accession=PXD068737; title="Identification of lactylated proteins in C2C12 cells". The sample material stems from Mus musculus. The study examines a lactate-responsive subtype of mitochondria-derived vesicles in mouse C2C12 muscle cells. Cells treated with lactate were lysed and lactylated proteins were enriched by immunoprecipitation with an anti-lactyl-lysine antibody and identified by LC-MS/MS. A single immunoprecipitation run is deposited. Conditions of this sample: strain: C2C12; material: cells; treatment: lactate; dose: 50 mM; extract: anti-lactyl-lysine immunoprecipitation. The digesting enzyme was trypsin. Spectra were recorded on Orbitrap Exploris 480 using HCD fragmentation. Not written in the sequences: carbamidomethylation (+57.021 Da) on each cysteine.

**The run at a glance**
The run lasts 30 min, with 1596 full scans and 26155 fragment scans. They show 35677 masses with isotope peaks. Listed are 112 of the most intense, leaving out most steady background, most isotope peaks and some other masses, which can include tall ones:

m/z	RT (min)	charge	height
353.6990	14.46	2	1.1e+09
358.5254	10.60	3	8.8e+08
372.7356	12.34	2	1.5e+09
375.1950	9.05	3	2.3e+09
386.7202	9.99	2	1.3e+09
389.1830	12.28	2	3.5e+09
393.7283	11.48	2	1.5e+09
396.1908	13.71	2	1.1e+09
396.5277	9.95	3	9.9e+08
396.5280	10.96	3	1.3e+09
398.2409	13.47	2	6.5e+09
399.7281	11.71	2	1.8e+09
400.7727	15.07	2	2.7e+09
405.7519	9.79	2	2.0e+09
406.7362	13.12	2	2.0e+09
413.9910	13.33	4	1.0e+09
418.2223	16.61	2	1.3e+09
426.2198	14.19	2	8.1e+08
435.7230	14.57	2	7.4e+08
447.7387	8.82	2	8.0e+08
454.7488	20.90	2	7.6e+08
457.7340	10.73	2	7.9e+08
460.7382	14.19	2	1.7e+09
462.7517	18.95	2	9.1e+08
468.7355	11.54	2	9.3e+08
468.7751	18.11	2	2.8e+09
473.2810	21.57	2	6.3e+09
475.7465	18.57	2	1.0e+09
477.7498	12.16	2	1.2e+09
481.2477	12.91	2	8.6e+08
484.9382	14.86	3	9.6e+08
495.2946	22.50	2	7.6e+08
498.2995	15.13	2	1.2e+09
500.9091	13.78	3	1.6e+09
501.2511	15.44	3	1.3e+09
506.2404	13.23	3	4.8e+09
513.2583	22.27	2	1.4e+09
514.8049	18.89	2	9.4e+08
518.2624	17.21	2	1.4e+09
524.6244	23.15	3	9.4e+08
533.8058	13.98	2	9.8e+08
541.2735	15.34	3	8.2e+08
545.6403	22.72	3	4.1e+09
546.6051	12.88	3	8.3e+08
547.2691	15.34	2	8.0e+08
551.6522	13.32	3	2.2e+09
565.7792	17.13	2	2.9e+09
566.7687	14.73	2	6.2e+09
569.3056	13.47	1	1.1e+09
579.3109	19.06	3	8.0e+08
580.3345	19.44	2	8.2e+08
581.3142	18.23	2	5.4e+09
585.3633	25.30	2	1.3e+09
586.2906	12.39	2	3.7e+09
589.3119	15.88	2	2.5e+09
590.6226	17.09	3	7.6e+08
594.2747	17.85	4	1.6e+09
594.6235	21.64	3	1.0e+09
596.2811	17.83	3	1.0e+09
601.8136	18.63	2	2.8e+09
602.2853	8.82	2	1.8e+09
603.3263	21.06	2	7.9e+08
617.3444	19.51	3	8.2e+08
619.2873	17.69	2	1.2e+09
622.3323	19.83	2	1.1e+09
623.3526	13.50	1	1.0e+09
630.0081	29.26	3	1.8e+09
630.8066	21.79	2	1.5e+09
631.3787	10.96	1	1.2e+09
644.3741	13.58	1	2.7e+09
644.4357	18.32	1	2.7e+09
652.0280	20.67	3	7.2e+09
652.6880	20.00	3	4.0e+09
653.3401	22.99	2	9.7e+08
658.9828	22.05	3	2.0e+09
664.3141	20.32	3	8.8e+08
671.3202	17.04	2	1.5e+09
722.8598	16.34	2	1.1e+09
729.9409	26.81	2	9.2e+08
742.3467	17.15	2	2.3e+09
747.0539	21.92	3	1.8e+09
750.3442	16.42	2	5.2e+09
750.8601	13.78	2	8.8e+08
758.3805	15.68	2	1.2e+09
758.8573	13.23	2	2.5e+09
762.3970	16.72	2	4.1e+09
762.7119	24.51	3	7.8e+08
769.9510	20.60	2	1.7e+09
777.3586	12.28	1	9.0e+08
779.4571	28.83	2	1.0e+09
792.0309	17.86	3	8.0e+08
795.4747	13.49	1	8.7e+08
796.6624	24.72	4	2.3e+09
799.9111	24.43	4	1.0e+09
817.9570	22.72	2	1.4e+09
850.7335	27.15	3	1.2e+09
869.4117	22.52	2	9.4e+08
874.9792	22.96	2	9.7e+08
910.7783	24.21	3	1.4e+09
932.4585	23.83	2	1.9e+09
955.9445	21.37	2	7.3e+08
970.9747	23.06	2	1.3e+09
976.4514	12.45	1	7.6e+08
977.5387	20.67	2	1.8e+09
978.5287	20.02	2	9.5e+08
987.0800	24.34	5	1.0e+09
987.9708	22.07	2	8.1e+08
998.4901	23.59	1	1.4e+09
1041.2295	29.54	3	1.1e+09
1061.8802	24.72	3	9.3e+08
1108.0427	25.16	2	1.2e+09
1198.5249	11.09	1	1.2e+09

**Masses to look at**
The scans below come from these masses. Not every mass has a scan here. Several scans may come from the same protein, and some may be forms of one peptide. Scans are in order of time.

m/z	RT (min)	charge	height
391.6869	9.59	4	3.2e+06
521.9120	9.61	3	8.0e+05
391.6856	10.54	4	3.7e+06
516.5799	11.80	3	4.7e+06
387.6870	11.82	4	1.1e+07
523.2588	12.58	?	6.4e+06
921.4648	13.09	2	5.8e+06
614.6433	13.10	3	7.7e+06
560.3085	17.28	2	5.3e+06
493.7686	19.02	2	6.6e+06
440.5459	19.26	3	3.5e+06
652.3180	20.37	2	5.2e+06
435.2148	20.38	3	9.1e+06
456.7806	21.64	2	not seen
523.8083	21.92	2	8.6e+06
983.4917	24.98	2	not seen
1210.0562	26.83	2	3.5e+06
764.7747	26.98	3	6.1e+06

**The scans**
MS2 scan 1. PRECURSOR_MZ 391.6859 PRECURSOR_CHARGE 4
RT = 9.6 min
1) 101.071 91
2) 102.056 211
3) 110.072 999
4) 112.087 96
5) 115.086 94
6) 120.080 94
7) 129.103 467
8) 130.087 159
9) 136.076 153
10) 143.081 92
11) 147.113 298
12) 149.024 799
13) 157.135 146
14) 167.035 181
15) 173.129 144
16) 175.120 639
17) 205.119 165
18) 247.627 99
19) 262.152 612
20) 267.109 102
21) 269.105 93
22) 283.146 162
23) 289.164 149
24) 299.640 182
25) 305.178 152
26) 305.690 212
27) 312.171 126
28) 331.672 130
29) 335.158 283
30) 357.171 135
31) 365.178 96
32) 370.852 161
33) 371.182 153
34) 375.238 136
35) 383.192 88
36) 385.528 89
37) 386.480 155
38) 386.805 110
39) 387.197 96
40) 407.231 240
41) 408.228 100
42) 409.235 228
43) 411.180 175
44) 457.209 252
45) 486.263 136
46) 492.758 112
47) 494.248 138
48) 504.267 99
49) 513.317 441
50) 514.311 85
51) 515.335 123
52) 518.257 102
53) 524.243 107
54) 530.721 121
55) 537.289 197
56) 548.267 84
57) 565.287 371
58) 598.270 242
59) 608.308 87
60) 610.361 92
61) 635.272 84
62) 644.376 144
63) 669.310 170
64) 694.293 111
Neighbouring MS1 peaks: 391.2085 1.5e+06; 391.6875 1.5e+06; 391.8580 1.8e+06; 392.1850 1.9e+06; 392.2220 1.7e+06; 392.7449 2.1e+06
Top hit: HMLGHHAEM[+15.9949]EISR - 99%
Protein: Leiomodin-3 (Lmod3, E9QA62)
Interpreted peaks: 102.056 E immonium; 110.072 H immonium; 112.087 R-NH3 immonium; 175.120 y(1); 262.152 y(2); 269.105 b(2); 357.171 b(6)(2+); 375.238 y(3); 457.209 b(8)(2+); 486.263 y(4)-H2O; 530.721 b(9)(2+)

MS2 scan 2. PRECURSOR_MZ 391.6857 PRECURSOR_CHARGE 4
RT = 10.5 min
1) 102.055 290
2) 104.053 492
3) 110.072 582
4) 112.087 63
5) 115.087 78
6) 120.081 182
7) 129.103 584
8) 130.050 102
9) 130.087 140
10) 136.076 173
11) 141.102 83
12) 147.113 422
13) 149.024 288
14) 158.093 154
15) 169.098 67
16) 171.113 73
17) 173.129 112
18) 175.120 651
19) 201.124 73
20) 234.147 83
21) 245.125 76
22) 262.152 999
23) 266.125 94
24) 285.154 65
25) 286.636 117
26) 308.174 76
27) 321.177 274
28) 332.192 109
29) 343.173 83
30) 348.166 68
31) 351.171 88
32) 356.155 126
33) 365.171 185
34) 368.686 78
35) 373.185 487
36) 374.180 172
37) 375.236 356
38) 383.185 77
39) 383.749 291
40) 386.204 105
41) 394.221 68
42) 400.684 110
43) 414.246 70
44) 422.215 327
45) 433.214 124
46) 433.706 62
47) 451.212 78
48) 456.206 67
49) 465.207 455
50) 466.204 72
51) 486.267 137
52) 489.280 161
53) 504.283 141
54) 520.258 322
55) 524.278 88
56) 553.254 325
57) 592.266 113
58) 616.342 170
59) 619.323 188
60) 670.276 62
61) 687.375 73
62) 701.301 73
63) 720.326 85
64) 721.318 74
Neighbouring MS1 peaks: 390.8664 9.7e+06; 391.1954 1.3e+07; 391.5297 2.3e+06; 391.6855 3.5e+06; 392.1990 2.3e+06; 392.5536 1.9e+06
The same precursor as scan 1. A modification may sit on another residue here, which would move the fragments between the two sites. Shared peaks include that scan's y(1), y(2) and y(3).
Top hit: HM[+15.9949]LGHHAEMEISR - 98%
Protein: Leiomodin-3 (Lmod3, E9QA62)
Interpreted peaks: 102.055 E immonium; 104.053 M immonium; 110.072 H immonium; 112.087 R-NH3 immonium; 158.093 y(1)-NH3; 175.120 y(1); 245.125 y(2)-NH3; 262.152 y(2); 308.174 internal LGH; 365.171 b(6)(2+); 375.236 y(3); 400.684 b(7)(2+); 456.206 b(8)-H2O(2+); 465.207 b(8)(2+); 486.267 y(4)-H2O; 504.283 y(4); 592.266 b(5)

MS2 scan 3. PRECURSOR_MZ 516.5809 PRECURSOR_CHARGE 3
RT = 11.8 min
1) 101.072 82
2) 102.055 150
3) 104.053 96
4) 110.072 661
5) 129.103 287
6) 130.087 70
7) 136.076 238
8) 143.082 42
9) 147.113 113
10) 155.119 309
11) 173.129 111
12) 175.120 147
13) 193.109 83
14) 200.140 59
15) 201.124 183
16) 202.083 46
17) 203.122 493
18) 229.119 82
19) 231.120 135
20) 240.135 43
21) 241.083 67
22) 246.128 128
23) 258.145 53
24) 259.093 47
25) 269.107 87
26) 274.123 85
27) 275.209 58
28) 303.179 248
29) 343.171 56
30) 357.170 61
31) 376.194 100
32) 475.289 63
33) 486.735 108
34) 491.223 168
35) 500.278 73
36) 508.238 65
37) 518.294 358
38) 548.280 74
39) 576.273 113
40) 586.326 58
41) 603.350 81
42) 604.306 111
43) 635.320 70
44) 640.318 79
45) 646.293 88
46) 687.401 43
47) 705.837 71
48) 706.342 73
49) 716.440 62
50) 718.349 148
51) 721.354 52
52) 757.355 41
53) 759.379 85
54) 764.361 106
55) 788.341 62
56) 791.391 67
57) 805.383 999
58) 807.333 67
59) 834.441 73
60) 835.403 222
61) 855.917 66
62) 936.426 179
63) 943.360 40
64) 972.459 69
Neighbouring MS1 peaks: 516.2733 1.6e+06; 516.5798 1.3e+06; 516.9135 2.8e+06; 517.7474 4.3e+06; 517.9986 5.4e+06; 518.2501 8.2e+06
Compared with scan 2, this peptide measures about 15.99 Da lighter. Shared peaks include scan 2's y(1). Shifted by that mass, divided by the ion's charge: scan 2's b(5) to 576.273, b(6)(2+) to 357.170.
Top hit: HMLGHHAEMEISR - 99%
Protein: Leiomodin-3 (Lmod3, E9QA62)
Interpreted peaks: 102.055 E immonium; 104.053 M immonium; 110.072 H immonium; 175.120 y(1); 269.107 b(2); 357.170 b(6)(2+); 486.735 y(8)(2+); 548.280 a(5); 576.273 b(5); 635.320 y(5); 640.318 y(11)(2+); 705.837 y(12)(2+); 706.342 y(12)(2+)+i; 764.361 y(6); 835.403 y(7); 972.459 y(8)

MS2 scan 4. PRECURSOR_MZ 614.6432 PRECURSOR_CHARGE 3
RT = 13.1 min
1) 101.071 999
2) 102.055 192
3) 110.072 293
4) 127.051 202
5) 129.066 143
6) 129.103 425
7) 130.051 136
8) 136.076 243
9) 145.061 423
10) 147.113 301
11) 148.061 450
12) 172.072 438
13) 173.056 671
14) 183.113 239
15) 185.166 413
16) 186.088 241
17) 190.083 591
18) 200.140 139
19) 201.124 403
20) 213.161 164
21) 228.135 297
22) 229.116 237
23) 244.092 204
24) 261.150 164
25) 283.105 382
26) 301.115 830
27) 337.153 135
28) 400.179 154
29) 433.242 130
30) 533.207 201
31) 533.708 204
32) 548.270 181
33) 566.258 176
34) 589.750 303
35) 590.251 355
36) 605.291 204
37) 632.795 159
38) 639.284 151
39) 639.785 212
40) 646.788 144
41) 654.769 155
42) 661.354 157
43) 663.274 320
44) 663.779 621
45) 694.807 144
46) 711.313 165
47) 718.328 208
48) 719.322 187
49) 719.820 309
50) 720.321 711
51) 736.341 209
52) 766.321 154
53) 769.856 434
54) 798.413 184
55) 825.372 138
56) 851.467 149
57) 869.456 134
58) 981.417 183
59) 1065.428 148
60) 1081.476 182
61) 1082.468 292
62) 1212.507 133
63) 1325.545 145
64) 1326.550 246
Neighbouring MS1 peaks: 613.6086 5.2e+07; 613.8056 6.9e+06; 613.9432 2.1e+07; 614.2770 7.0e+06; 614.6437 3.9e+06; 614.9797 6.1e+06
Top hit: EQIHNNPGTYQQLATK - 60%
Protein: Leiomodin-3 (Lmod3, E9QA62), if the peptide is right
Interpreted peaks: 101.071 Q immonium; 102.055 a(1); 110.072 H immonium; 129.103 y(1)-H2O; 136.076 Y immonium; 147.113 y(1); 632.795 b(11)-H2O(2+); 718.328 b(6)-H2O; 719.322 b(6)-NH3; 736.341 b(6); 851.467 y(7)

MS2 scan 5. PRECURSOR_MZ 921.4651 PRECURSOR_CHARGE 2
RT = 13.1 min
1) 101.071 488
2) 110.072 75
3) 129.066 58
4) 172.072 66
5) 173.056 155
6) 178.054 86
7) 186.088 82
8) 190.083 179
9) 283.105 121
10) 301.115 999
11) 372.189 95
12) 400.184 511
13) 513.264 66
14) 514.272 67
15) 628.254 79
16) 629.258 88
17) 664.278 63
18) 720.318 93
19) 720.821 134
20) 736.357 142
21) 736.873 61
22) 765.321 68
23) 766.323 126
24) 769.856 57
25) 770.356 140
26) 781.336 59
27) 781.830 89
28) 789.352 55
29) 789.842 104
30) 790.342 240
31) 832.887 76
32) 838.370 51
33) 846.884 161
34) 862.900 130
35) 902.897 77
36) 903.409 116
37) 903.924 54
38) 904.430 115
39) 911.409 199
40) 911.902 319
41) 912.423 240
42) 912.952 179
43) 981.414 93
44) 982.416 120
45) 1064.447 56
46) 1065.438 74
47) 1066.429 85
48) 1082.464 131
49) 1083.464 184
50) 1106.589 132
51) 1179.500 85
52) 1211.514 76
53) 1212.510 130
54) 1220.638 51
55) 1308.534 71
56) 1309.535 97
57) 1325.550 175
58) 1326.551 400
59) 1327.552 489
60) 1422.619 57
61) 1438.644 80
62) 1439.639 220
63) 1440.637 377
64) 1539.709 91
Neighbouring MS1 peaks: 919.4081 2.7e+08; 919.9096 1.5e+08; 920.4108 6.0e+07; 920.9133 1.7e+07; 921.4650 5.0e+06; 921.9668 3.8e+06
Top hit: EQIHNNPGTYQQLATK - 60%
Protein: Leiomodin-3 (Lmod3, E9QA62), if the peptide is right
Interpreted peaks: 101.071 Q immonium; 110.072 H immonium; 736.357 y(13)(2+); 912.952 prec-NH3(2+); 1106.589 y(10); 1220.638 y(11)

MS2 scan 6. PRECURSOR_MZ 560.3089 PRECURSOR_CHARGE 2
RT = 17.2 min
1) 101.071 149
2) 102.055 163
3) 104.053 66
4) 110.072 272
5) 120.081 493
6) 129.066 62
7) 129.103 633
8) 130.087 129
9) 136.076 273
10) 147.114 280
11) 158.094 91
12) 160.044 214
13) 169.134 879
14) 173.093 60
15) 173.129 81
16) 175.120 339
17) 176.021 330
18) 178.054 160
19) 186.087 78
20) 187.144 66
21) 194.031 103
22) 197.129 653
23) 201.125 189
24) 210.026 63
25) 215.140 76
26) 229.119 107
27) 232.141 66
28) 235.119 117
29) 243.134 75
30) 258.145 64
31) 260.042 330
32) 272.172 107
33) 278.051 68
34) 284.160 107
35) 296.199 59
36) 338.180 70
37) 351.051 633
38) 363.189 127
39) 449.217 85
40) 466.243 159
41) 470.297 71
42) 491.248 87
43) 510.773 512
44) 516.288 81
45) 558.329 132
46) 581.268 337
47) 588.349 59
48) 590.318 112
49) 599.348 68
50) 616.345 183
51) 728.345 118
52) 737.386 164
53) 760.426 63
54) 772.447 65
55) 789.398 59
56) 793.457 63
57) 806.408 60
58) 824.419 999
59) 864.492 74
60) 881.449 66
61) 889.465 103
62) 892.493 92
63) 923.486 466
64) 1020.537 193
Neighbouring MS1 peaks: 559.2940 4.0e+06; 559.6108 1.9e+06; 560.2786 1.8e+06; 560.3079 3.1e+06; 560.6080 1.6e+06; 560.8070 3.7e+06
Top hit: VPVSFVQSEK - 99%
Protein: Leiomodin-3 (Lmod3, E9QA62)
Interpreted peaks: 101.071 Q immonium; 102.055 E immonium; 120.081 F immonium; 129.103 y(1)-H2O; 130.087 y(1)-NH3; 147.114 y(1); 169.134 a(2); 197.129 b(2); 258.145 y(2)-H2O; 284.160 internal PVS; 296.199 b(3); 363.189 y(3); 491.248 y(4); 510.773 y(9)(2+); 590.318 y(5); 737.386 y(6); 806.408 y(7)-H2O; 824.419 y(7); 923.486 y(8); 1020.537 y(9)

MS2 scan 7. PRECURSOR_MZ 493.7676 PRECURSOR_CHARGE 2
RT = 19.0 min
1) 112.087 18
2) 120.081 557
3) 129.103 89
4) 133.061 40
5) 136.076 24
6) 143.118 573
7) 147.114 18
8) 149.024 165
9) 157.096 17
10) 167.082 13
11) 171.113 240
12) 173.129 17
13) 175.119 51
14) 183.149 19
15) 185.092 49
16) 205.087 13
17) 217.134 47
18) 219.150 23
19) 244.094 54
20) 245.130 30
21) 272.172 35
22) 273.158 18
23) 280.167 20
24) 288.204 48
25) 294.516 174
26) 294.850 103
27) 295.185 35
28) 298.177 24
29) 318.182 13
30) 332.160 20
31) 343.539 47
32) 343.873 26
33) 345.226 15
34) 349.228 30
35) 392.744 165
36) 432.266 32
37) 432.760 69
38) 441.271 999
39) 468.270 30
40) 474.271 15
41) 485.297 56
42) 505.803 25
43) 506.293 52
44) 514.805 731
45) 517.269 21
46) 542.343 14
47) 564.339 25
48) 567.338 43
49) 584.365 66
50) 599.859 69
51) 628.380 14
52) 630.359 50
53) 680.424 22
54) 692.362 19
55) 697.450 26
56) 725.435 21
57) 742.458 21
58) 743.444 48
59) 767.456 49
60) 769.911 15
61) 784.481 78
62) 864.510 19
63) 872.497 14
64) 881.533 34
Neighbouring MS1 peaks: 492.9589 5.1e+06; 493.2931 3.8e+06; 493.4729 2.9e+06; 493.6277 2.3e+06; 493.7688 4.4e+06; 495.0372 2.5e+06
Top hit: DQLLNDIR - 55%; GGELDINLR - 35%
Protein: Leiomodin-3 (Lmod3, E9QA62), if the peptide is right
Interpreted peaks (best match): 112.087 R-NH3 immonium; 175.119 y(1); 244.094 b(2); 288.204 y(2); 517.269 y(4); 630.359 y(5); 725.435 y(6)-H2O; 743.444 y(6)

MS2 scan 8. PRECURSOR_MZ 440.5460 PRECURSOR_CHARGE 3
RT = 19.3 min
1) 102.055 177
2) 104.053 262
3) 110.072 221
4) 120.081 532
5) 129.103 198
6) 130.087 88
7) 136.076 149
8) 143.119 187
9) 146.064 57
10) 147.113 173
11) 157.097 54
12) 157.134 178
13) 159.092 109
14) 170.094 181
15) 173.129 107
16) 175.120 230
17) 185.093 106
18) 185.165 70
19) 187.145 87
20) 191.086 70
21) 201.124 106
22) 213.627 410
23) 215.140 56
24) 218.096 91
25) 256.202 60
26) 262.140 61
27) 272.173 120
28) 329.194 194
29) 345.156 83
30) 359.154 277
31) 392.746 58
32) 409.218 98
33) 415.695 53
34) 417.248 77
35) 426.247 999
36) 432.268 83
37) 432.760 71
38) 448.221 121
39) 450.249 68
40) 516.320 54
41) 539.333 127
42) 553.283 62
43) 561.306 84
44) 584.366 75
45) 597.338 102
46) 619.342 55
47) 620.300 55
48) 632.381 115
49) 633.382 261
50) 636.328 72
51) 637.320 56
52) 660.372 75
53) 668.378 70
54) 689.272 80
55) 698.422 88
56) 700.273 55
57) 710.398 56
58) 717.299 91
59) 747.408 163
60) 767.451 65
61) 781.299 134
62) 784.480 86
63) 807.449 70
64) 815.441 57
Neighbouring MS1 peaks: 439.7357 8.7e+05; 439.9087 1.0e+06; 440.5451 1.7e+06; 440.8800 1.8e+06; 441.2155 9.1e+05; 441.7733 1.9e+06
Top hit: M[+15.9949]GYHFELPGPR - 99%
Protein: Leiomodin-3 (Lmod3, E9QA62)
Interpreted peaks: 102.055 E immonium; 104.053 M immonium; 110.072 H immonium; 120.081 F immonium; 136.076 Y immonium; 175.120 y(1); 213.627 y(4)(2+); 272.173 y(2); 329.194 y(3); 409.218 y(4)-NH3; 426.247 y(4); 539.333 y(5); 668.378 y(6); 717.299 b(6)-CH4SO; 781.299 b(6); 815.441 y(7)

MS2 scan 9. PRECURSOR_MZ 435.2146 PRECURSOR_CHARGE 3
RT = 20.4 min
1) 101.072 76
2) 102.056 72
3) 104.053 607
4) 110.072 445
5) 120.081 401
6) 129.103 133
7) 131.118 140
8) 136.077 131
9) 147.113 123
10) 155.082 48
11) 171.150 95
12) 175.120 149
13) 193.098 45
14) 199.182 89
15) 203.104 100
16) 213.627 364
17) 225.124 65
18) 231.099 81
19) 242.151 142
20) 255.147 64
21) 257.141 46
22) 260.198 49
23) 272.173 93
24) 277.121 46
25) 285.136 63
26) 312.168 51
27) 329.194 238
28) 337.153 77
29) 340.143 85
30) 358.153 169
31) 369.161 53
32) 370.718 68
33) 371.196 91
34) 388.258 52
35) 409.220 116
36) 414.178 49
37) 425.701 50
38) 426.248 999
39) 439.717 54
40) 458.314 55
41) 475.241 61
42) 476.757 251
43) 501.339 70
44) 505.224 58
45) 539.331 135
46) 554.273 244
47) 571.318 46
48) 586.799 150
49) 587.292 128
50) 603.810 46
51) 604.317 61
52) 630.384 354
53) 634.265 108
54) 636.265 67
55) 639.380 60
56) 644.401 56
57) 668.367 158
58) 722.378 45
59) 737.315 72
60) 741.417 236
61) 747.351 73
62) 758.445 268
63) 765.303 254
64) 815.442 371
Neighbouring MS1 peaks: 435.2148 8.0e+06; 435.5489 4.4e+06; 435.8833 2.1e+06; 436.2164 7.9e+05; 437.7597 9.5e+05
Relative to scan 8, the neutral mass is about 15.99 Da lighter. Shared peaks include scan 8's y(1), y(2), y(3), y(4), y(4)(2+), y(5), y(6) and y(7). Shifted by that mass: that scan's b(6) to 765.303.
Top hit: MGYHFELPGPR - 99%
Protein: Leiomodin-3 (Lmod3, E9QA62)
Interpreted peaks: 102.056 E immonium; 104.053 M immonium; 110.072 H immonium; 120.081 F immonium; 136.077 Y immonium; 155.082 internal PG; 175.120 y(1); 213.627 y(4)(2+); 255.147 y(2)-NH3; 257.141 internal HF-CO; 272.173 y(2); 277.121 internal FE; 285.136 internal HF; 312.168 y(3)-NH3; 329.194 y(3); 358.153 internal GYH; 409.220 y(4)-NH3; 414.178 internal HFE; 426.248 y(4); 476.757 y(8)(2+); 505.224 internal GYHF; 539.331 y(5); 586.799 y(10)(2+); 636.265 b(5); 668.367 y(6); 737.315 a(6); 765.303 b(6); 815.442 y(7)

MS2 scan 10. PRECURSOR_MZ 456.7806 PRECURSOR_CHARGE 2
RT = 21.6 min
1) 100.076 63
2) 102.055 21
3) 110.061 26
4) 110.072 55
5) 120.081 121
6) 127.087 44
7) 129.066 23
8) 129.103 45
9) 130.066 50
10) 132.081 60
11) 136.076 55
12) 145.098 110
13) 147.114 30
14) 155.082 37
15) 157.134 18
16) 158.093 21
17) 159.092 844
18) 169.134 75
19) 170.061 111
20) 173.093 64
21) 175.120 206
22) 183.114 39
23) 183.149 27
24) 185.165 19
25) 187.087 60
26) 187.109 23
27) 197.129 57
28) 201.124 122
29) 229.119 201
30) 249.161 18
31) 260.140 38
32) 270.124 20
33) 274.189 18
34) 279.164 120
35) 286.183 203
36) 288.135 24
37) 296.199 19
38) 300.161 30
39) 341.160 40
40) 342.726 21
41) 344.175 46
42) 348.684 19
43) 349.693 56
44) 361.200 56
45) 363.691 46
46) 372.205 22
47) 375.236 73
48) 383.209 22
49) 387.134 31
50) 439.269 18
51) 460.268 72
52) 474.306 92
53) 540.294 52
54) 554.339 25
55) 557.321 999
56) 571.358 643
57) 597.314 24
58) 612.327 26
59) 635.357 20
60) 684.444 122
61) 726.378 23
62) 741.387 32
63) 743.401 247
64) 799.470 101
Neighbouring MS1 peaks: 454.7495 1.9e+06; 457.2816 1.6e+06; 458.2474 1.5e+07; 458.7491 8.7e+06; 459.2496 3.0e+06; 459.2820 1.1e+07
Top hit: LDLPVTVR - 99%
Protein: Rho guanine nucleotide exchange factor 2 (Arhgef2, Q60875)
Interpreted peaks: 158.093 y(1)-NH3; 175.120 y(1); 201.124 a(2); 229.119 b(2); 274.189 y(2); 286.183 y(5)(2+); 342.726 y(6)(2+); 375.236 y(3); 474.306 y(4); 571.358 y(5); 684.444 y(6); 799.470 y(7)

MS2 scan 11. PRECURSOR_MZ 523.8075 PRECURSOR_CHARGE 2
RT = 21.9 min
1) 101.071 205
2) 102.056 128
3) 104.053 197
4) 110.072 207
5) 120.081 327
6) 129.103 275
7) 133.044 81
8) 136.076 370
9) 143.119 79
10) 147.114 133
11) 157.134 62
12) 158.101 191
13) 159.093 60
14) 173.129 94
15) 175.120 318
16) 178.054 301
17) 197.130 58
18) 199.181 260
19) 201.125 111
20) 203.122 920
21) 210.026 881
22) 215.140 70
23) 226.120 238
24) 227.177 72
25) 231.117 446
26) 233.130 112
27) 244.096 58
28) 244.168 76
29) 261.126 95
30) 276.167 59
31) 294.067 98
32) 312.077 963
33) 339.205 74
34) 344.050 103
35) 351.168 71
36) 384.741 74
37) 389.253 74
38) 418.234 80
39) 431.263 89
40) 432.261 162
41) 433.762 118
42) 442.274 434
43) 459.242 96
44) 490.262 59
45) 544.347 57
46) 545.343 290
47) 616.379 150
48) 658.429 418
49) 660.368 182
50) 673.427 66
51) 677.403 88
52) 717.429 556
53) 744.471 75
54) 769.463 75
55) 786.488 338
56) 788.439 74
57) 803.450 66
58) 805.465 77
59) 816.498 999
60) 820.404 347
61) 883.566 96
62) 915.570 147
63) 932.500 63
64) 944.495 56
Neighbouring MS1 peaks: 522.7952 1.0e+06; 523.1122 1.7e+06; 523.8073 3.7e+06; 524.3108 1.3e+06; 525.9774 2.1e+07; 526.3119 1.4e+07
Top hit: MVVTNLLTR - 99%
Protein: Leiomodin-3 (Lmod3, E9QA62)
Interpreted peaks: 104.053 M immonium; 175.120 y(1); 203.122 a(2); 231.117 b(2); 276.167 y(2); 389.253 y(3); 616.379 y(5); 717.429 y(6); 816.498 y(7); 915.570 y(8)

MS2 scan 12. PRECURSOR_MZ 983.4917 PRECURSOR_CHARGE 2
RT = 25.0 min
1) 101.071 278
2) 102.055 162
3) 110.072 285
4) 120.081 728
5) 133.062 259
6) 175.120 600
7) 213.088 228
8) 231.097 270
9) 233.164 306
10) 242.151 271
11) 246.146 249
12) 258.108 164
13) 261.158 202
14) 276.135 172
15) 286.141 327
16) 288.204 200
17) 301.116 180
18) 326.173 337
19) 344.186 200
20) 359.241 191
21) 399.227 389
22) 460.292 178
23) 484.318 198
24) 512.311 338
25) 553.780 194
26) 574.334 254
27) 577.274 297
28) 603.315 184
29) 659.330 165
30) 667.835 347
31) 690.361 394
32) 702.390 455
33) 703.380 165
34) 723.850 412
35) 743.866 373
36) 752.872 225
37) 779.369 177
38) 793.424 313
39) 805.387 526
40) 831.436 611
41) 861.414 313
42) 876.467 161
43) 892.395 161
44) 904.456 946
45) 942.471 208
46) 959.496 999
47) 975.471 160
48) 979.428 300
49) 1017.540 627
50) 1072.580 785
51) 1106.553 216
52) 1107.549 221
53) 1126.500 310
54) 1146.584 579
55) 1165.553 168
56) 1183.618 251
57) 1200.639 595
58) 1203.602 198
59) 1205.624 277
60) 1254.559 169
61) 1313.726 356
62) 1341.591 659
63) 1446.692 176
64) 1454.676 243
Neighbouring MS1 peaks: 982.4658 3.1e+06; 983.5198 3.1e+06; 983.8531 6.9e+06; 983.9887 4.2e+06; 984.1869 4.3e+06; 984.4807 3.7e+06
Top hit: LGDLLISQFSGSNAEQMR - 99%
Protein: Rho guanine nucleotide exchange factor 2 (Arhgef2, Q60875)
Interpreted peaks: 101.071 Q immonium; 102.055 E immonium; 120.081 F immonium; 175.120 y(1); 286.141 b(3); 399.227 b(4); 484.318 a(5); 512.311 b(5); 892.395 y(8); 979.428 y(9); 1126.500 y(10); 1200.639 b(12)-H2O; 1254.559 y(11); 1341.591 y(12); 1454.676 y(13)

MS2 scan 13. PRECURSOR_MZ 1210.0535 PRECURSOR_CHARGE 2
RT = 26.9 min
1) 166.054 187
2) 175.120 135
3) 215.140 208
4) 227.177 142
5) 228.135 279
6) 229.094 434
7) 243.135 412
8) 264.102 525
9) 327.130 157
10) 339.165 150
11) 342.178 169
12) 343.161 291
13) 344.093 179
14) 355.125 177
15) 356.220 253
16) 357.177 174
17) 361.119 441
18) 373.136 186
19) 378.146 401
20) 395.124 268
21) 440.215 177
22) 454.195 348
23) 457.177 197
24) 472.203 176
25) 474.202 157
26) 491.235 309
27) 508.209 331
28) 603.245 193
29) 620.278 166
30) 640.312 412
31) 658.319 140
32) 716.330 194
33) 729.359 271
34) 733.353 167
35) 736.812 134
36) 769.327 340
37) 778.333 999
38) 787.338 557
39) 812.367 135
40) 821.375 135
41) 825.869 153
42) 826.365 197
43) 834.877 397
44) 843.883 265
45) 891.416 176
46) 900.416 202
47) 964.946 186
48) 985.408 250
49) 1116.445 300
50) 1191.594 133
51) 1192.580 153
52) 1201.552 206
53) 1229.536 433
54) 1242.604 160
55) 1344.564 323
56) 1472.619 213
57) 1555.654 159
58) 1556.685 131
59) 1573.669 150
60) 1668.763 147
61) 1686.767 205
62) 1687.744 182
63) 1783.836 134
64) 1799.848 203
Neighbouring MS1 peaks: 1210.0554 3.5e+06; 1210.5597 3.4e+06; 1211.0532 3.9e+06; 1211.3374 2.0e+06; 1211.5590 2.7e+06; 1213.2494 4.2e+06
Top hit: EENLSM[+15.9949]HQMLDQTLLELNNM - 95%
Protein: Isoform 2 of Tropomyosin alpha-1 chain (Tpm1, P58771-2) (or a close relative)
Interpreted peaks: 215.140 internal TL; 227.177 internal LL; 228.135 internal NL; 229.094 internal NN; 243.135 internal LE; 264.102 y(2); 339.165 internal ENL-H2O; 342.178 internal LNN; 355.125 b(3)-H2O; 356.220 internal LLE; 357.177 internal ENL; 361.119 y(3)-NH3; 373.136 b(3); 378.146 y(3); 474.202 y(4)-NH3; 491.235 y(4); 603.245 y(5)-NH3; 620.278 y(5); 716.330 y(6)-NH3; 733.353 y(6); 736.812 b(12)(2+); 778.333 b(13)-H2O(2+); 787.338 b(13)(2+); 834.877 b(14)-H2O(2+); 843.883 b(14)(2+); 891.416 b(15)-H2O(2+); 900.416 b(15)(2+); 964.946 b(16)(2+); 985.408 b(8); 1116.445 b(9); 1201.552 prec-NH3(2+); 1229.536 b(10); 1344.564 b(11); 1472.619 b(12); 1555.654 b(13)-H2O; 1573.669 b(13); 1668.763 b(14)-H2O; 1686.767 b(14); 1799.848 b(15)

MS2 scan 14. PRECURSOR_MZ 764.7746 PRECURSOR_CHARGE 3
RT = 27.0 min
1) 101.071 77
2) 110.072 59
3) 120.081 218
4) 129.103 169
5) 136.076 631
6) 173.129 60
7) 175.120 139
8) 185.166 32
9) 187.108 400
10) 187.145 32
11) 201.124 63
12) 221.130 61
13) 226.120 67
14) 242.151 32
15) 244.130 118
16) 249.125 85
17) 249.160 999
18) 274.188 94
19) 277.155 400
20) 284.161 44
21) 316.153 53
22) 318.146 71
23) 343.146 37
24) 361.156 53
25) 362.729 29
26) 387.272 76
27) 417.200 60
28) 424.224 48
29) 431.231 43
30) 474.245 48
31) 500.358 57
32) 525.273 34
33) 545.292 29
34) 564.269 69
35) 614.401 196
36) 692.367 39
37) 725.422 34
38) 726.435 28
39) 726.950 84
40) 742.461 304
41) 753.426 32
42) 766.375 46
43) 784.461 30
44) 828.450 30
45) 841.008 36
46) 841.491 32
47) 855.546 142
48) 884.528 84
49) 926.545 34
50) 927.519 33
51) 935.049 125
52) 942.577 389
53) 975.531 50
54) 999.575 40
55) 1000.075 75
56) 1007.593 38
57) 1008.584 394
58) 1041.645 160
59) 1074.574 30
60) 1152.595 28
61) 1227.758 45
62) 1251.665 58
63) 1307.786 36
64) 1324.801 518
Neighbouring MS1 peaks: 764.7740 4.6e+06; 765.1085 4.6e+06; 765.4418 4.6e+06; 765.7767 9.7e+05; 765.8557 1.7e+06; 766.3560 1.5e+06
Top hit: YIFTSLDKPSVVSLQNLIVR - 99%
Protein: Rho guanine nucleotide exchange factor 2 (Arhgef2, Q60875)
Interpreted peaks: 101.071 Q immonium; 120.081 F immonium; 136.076 Y immonium; 173.129 internal SL-CO; 175.120 y(1); 187.108 internal SV; 201.124 internal SL; 221.130 internal FT-CO; 242.151 internal LQ; 244.130 internal DK; 249.125 internal FT; 249.160 a(2); 274.188 y(2); 277.155 b(2); 284.161 internal PSV; 316.153 internal SLD; 387.272 y(3); 417.200 internal TSLD; 424.224 b(3); 500.358 y(4); 525.273 b(4); 614.401 y(5); 726.950 y(13)(2+); 742.461 y(6); 784.461 y(14)(2+); 841.008 y(15)(2+); 855.546 y(7); 884.528 y(16)(2+); 935.049 y(17)(2+); 942.577 y(8); 999.575 y(18)-H2O(2+); 1000.075 y(18)-NH3(2+); 1008.584 y(18)(2+); 1041.645 y(9); 1152.595 b(10); 1227.758 y(11); 1251.665 b(11); 1307.786 y(12)-NH3; 1324.801 y(12)

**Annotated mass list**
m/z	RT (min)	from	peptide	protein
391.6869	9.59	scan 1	HMLGHHAEM[+15.9949]EISR	Lmod3
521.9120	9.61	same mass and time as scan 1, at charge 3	HMLGHHAEM[+15.9949]EISR	Lmod3
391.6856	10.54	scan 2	HM[+15.9949]LGHHAEMEISR	Lmod3
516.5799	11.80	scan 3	HMLGHHAEMEISR	Lmod3
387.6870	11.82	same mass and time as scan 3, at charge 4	HMLGHHAEMEISR	Lmod3
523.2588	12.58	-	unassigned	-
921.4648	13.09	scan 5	EQIHNNPGTYQQLATK (uncertain)	Lmod3, if the peptide is right
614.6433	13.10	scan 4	EQIHNNPGTYQQLATK (uncertain)	Lmod3, if the peptide is right
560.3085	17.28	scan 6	VPVSFVQSEK	Lmod3
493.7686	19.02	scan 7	DQLLNDIR (uncertain)	Lmod3, if the peptide is right
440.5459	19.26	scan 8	M[+15.9949]GYHFELPGPR	Lmod3
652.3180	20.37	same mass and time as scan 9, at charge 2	MGYHFELPGPR	Lmod3
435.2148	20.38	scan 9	MGYHFELPGPR	Lmod3
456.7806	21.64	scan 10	LDLPVTVR	Arhgef2
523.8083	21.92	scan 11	MVVTNLLTR	Lmod3
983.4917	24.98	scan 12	LGDLLISQFSGSNAEQMR	Arhgef2
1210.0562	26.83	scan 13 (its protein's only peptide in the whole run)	EENLSM[+15.9949]HQMLDQTLLELNNM	Tpm1 (or a close relative) (rests on one peptide)
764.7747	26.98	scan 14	YIFTSLDKPSVVSLQNLIVR	Arhgef2

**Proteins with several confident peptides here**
- Scans 1, 2, 3, 6, 8, 9 and 11: 4 peptides of Leiomodin-3 (Lmod3, E9QA62). These scans cover residues 90-99, 361-373 and 384-403 of its 571 residues. Scans 4, 5 and 7 may belong here too.
- Scans 10, 12 and 14: 3 peptides of Rho guanine nucleotide exchange factor 2 (Arhgef2, Q60875). These scans cover residues 319-336, 511-530 and 908-915 of its 985 residues.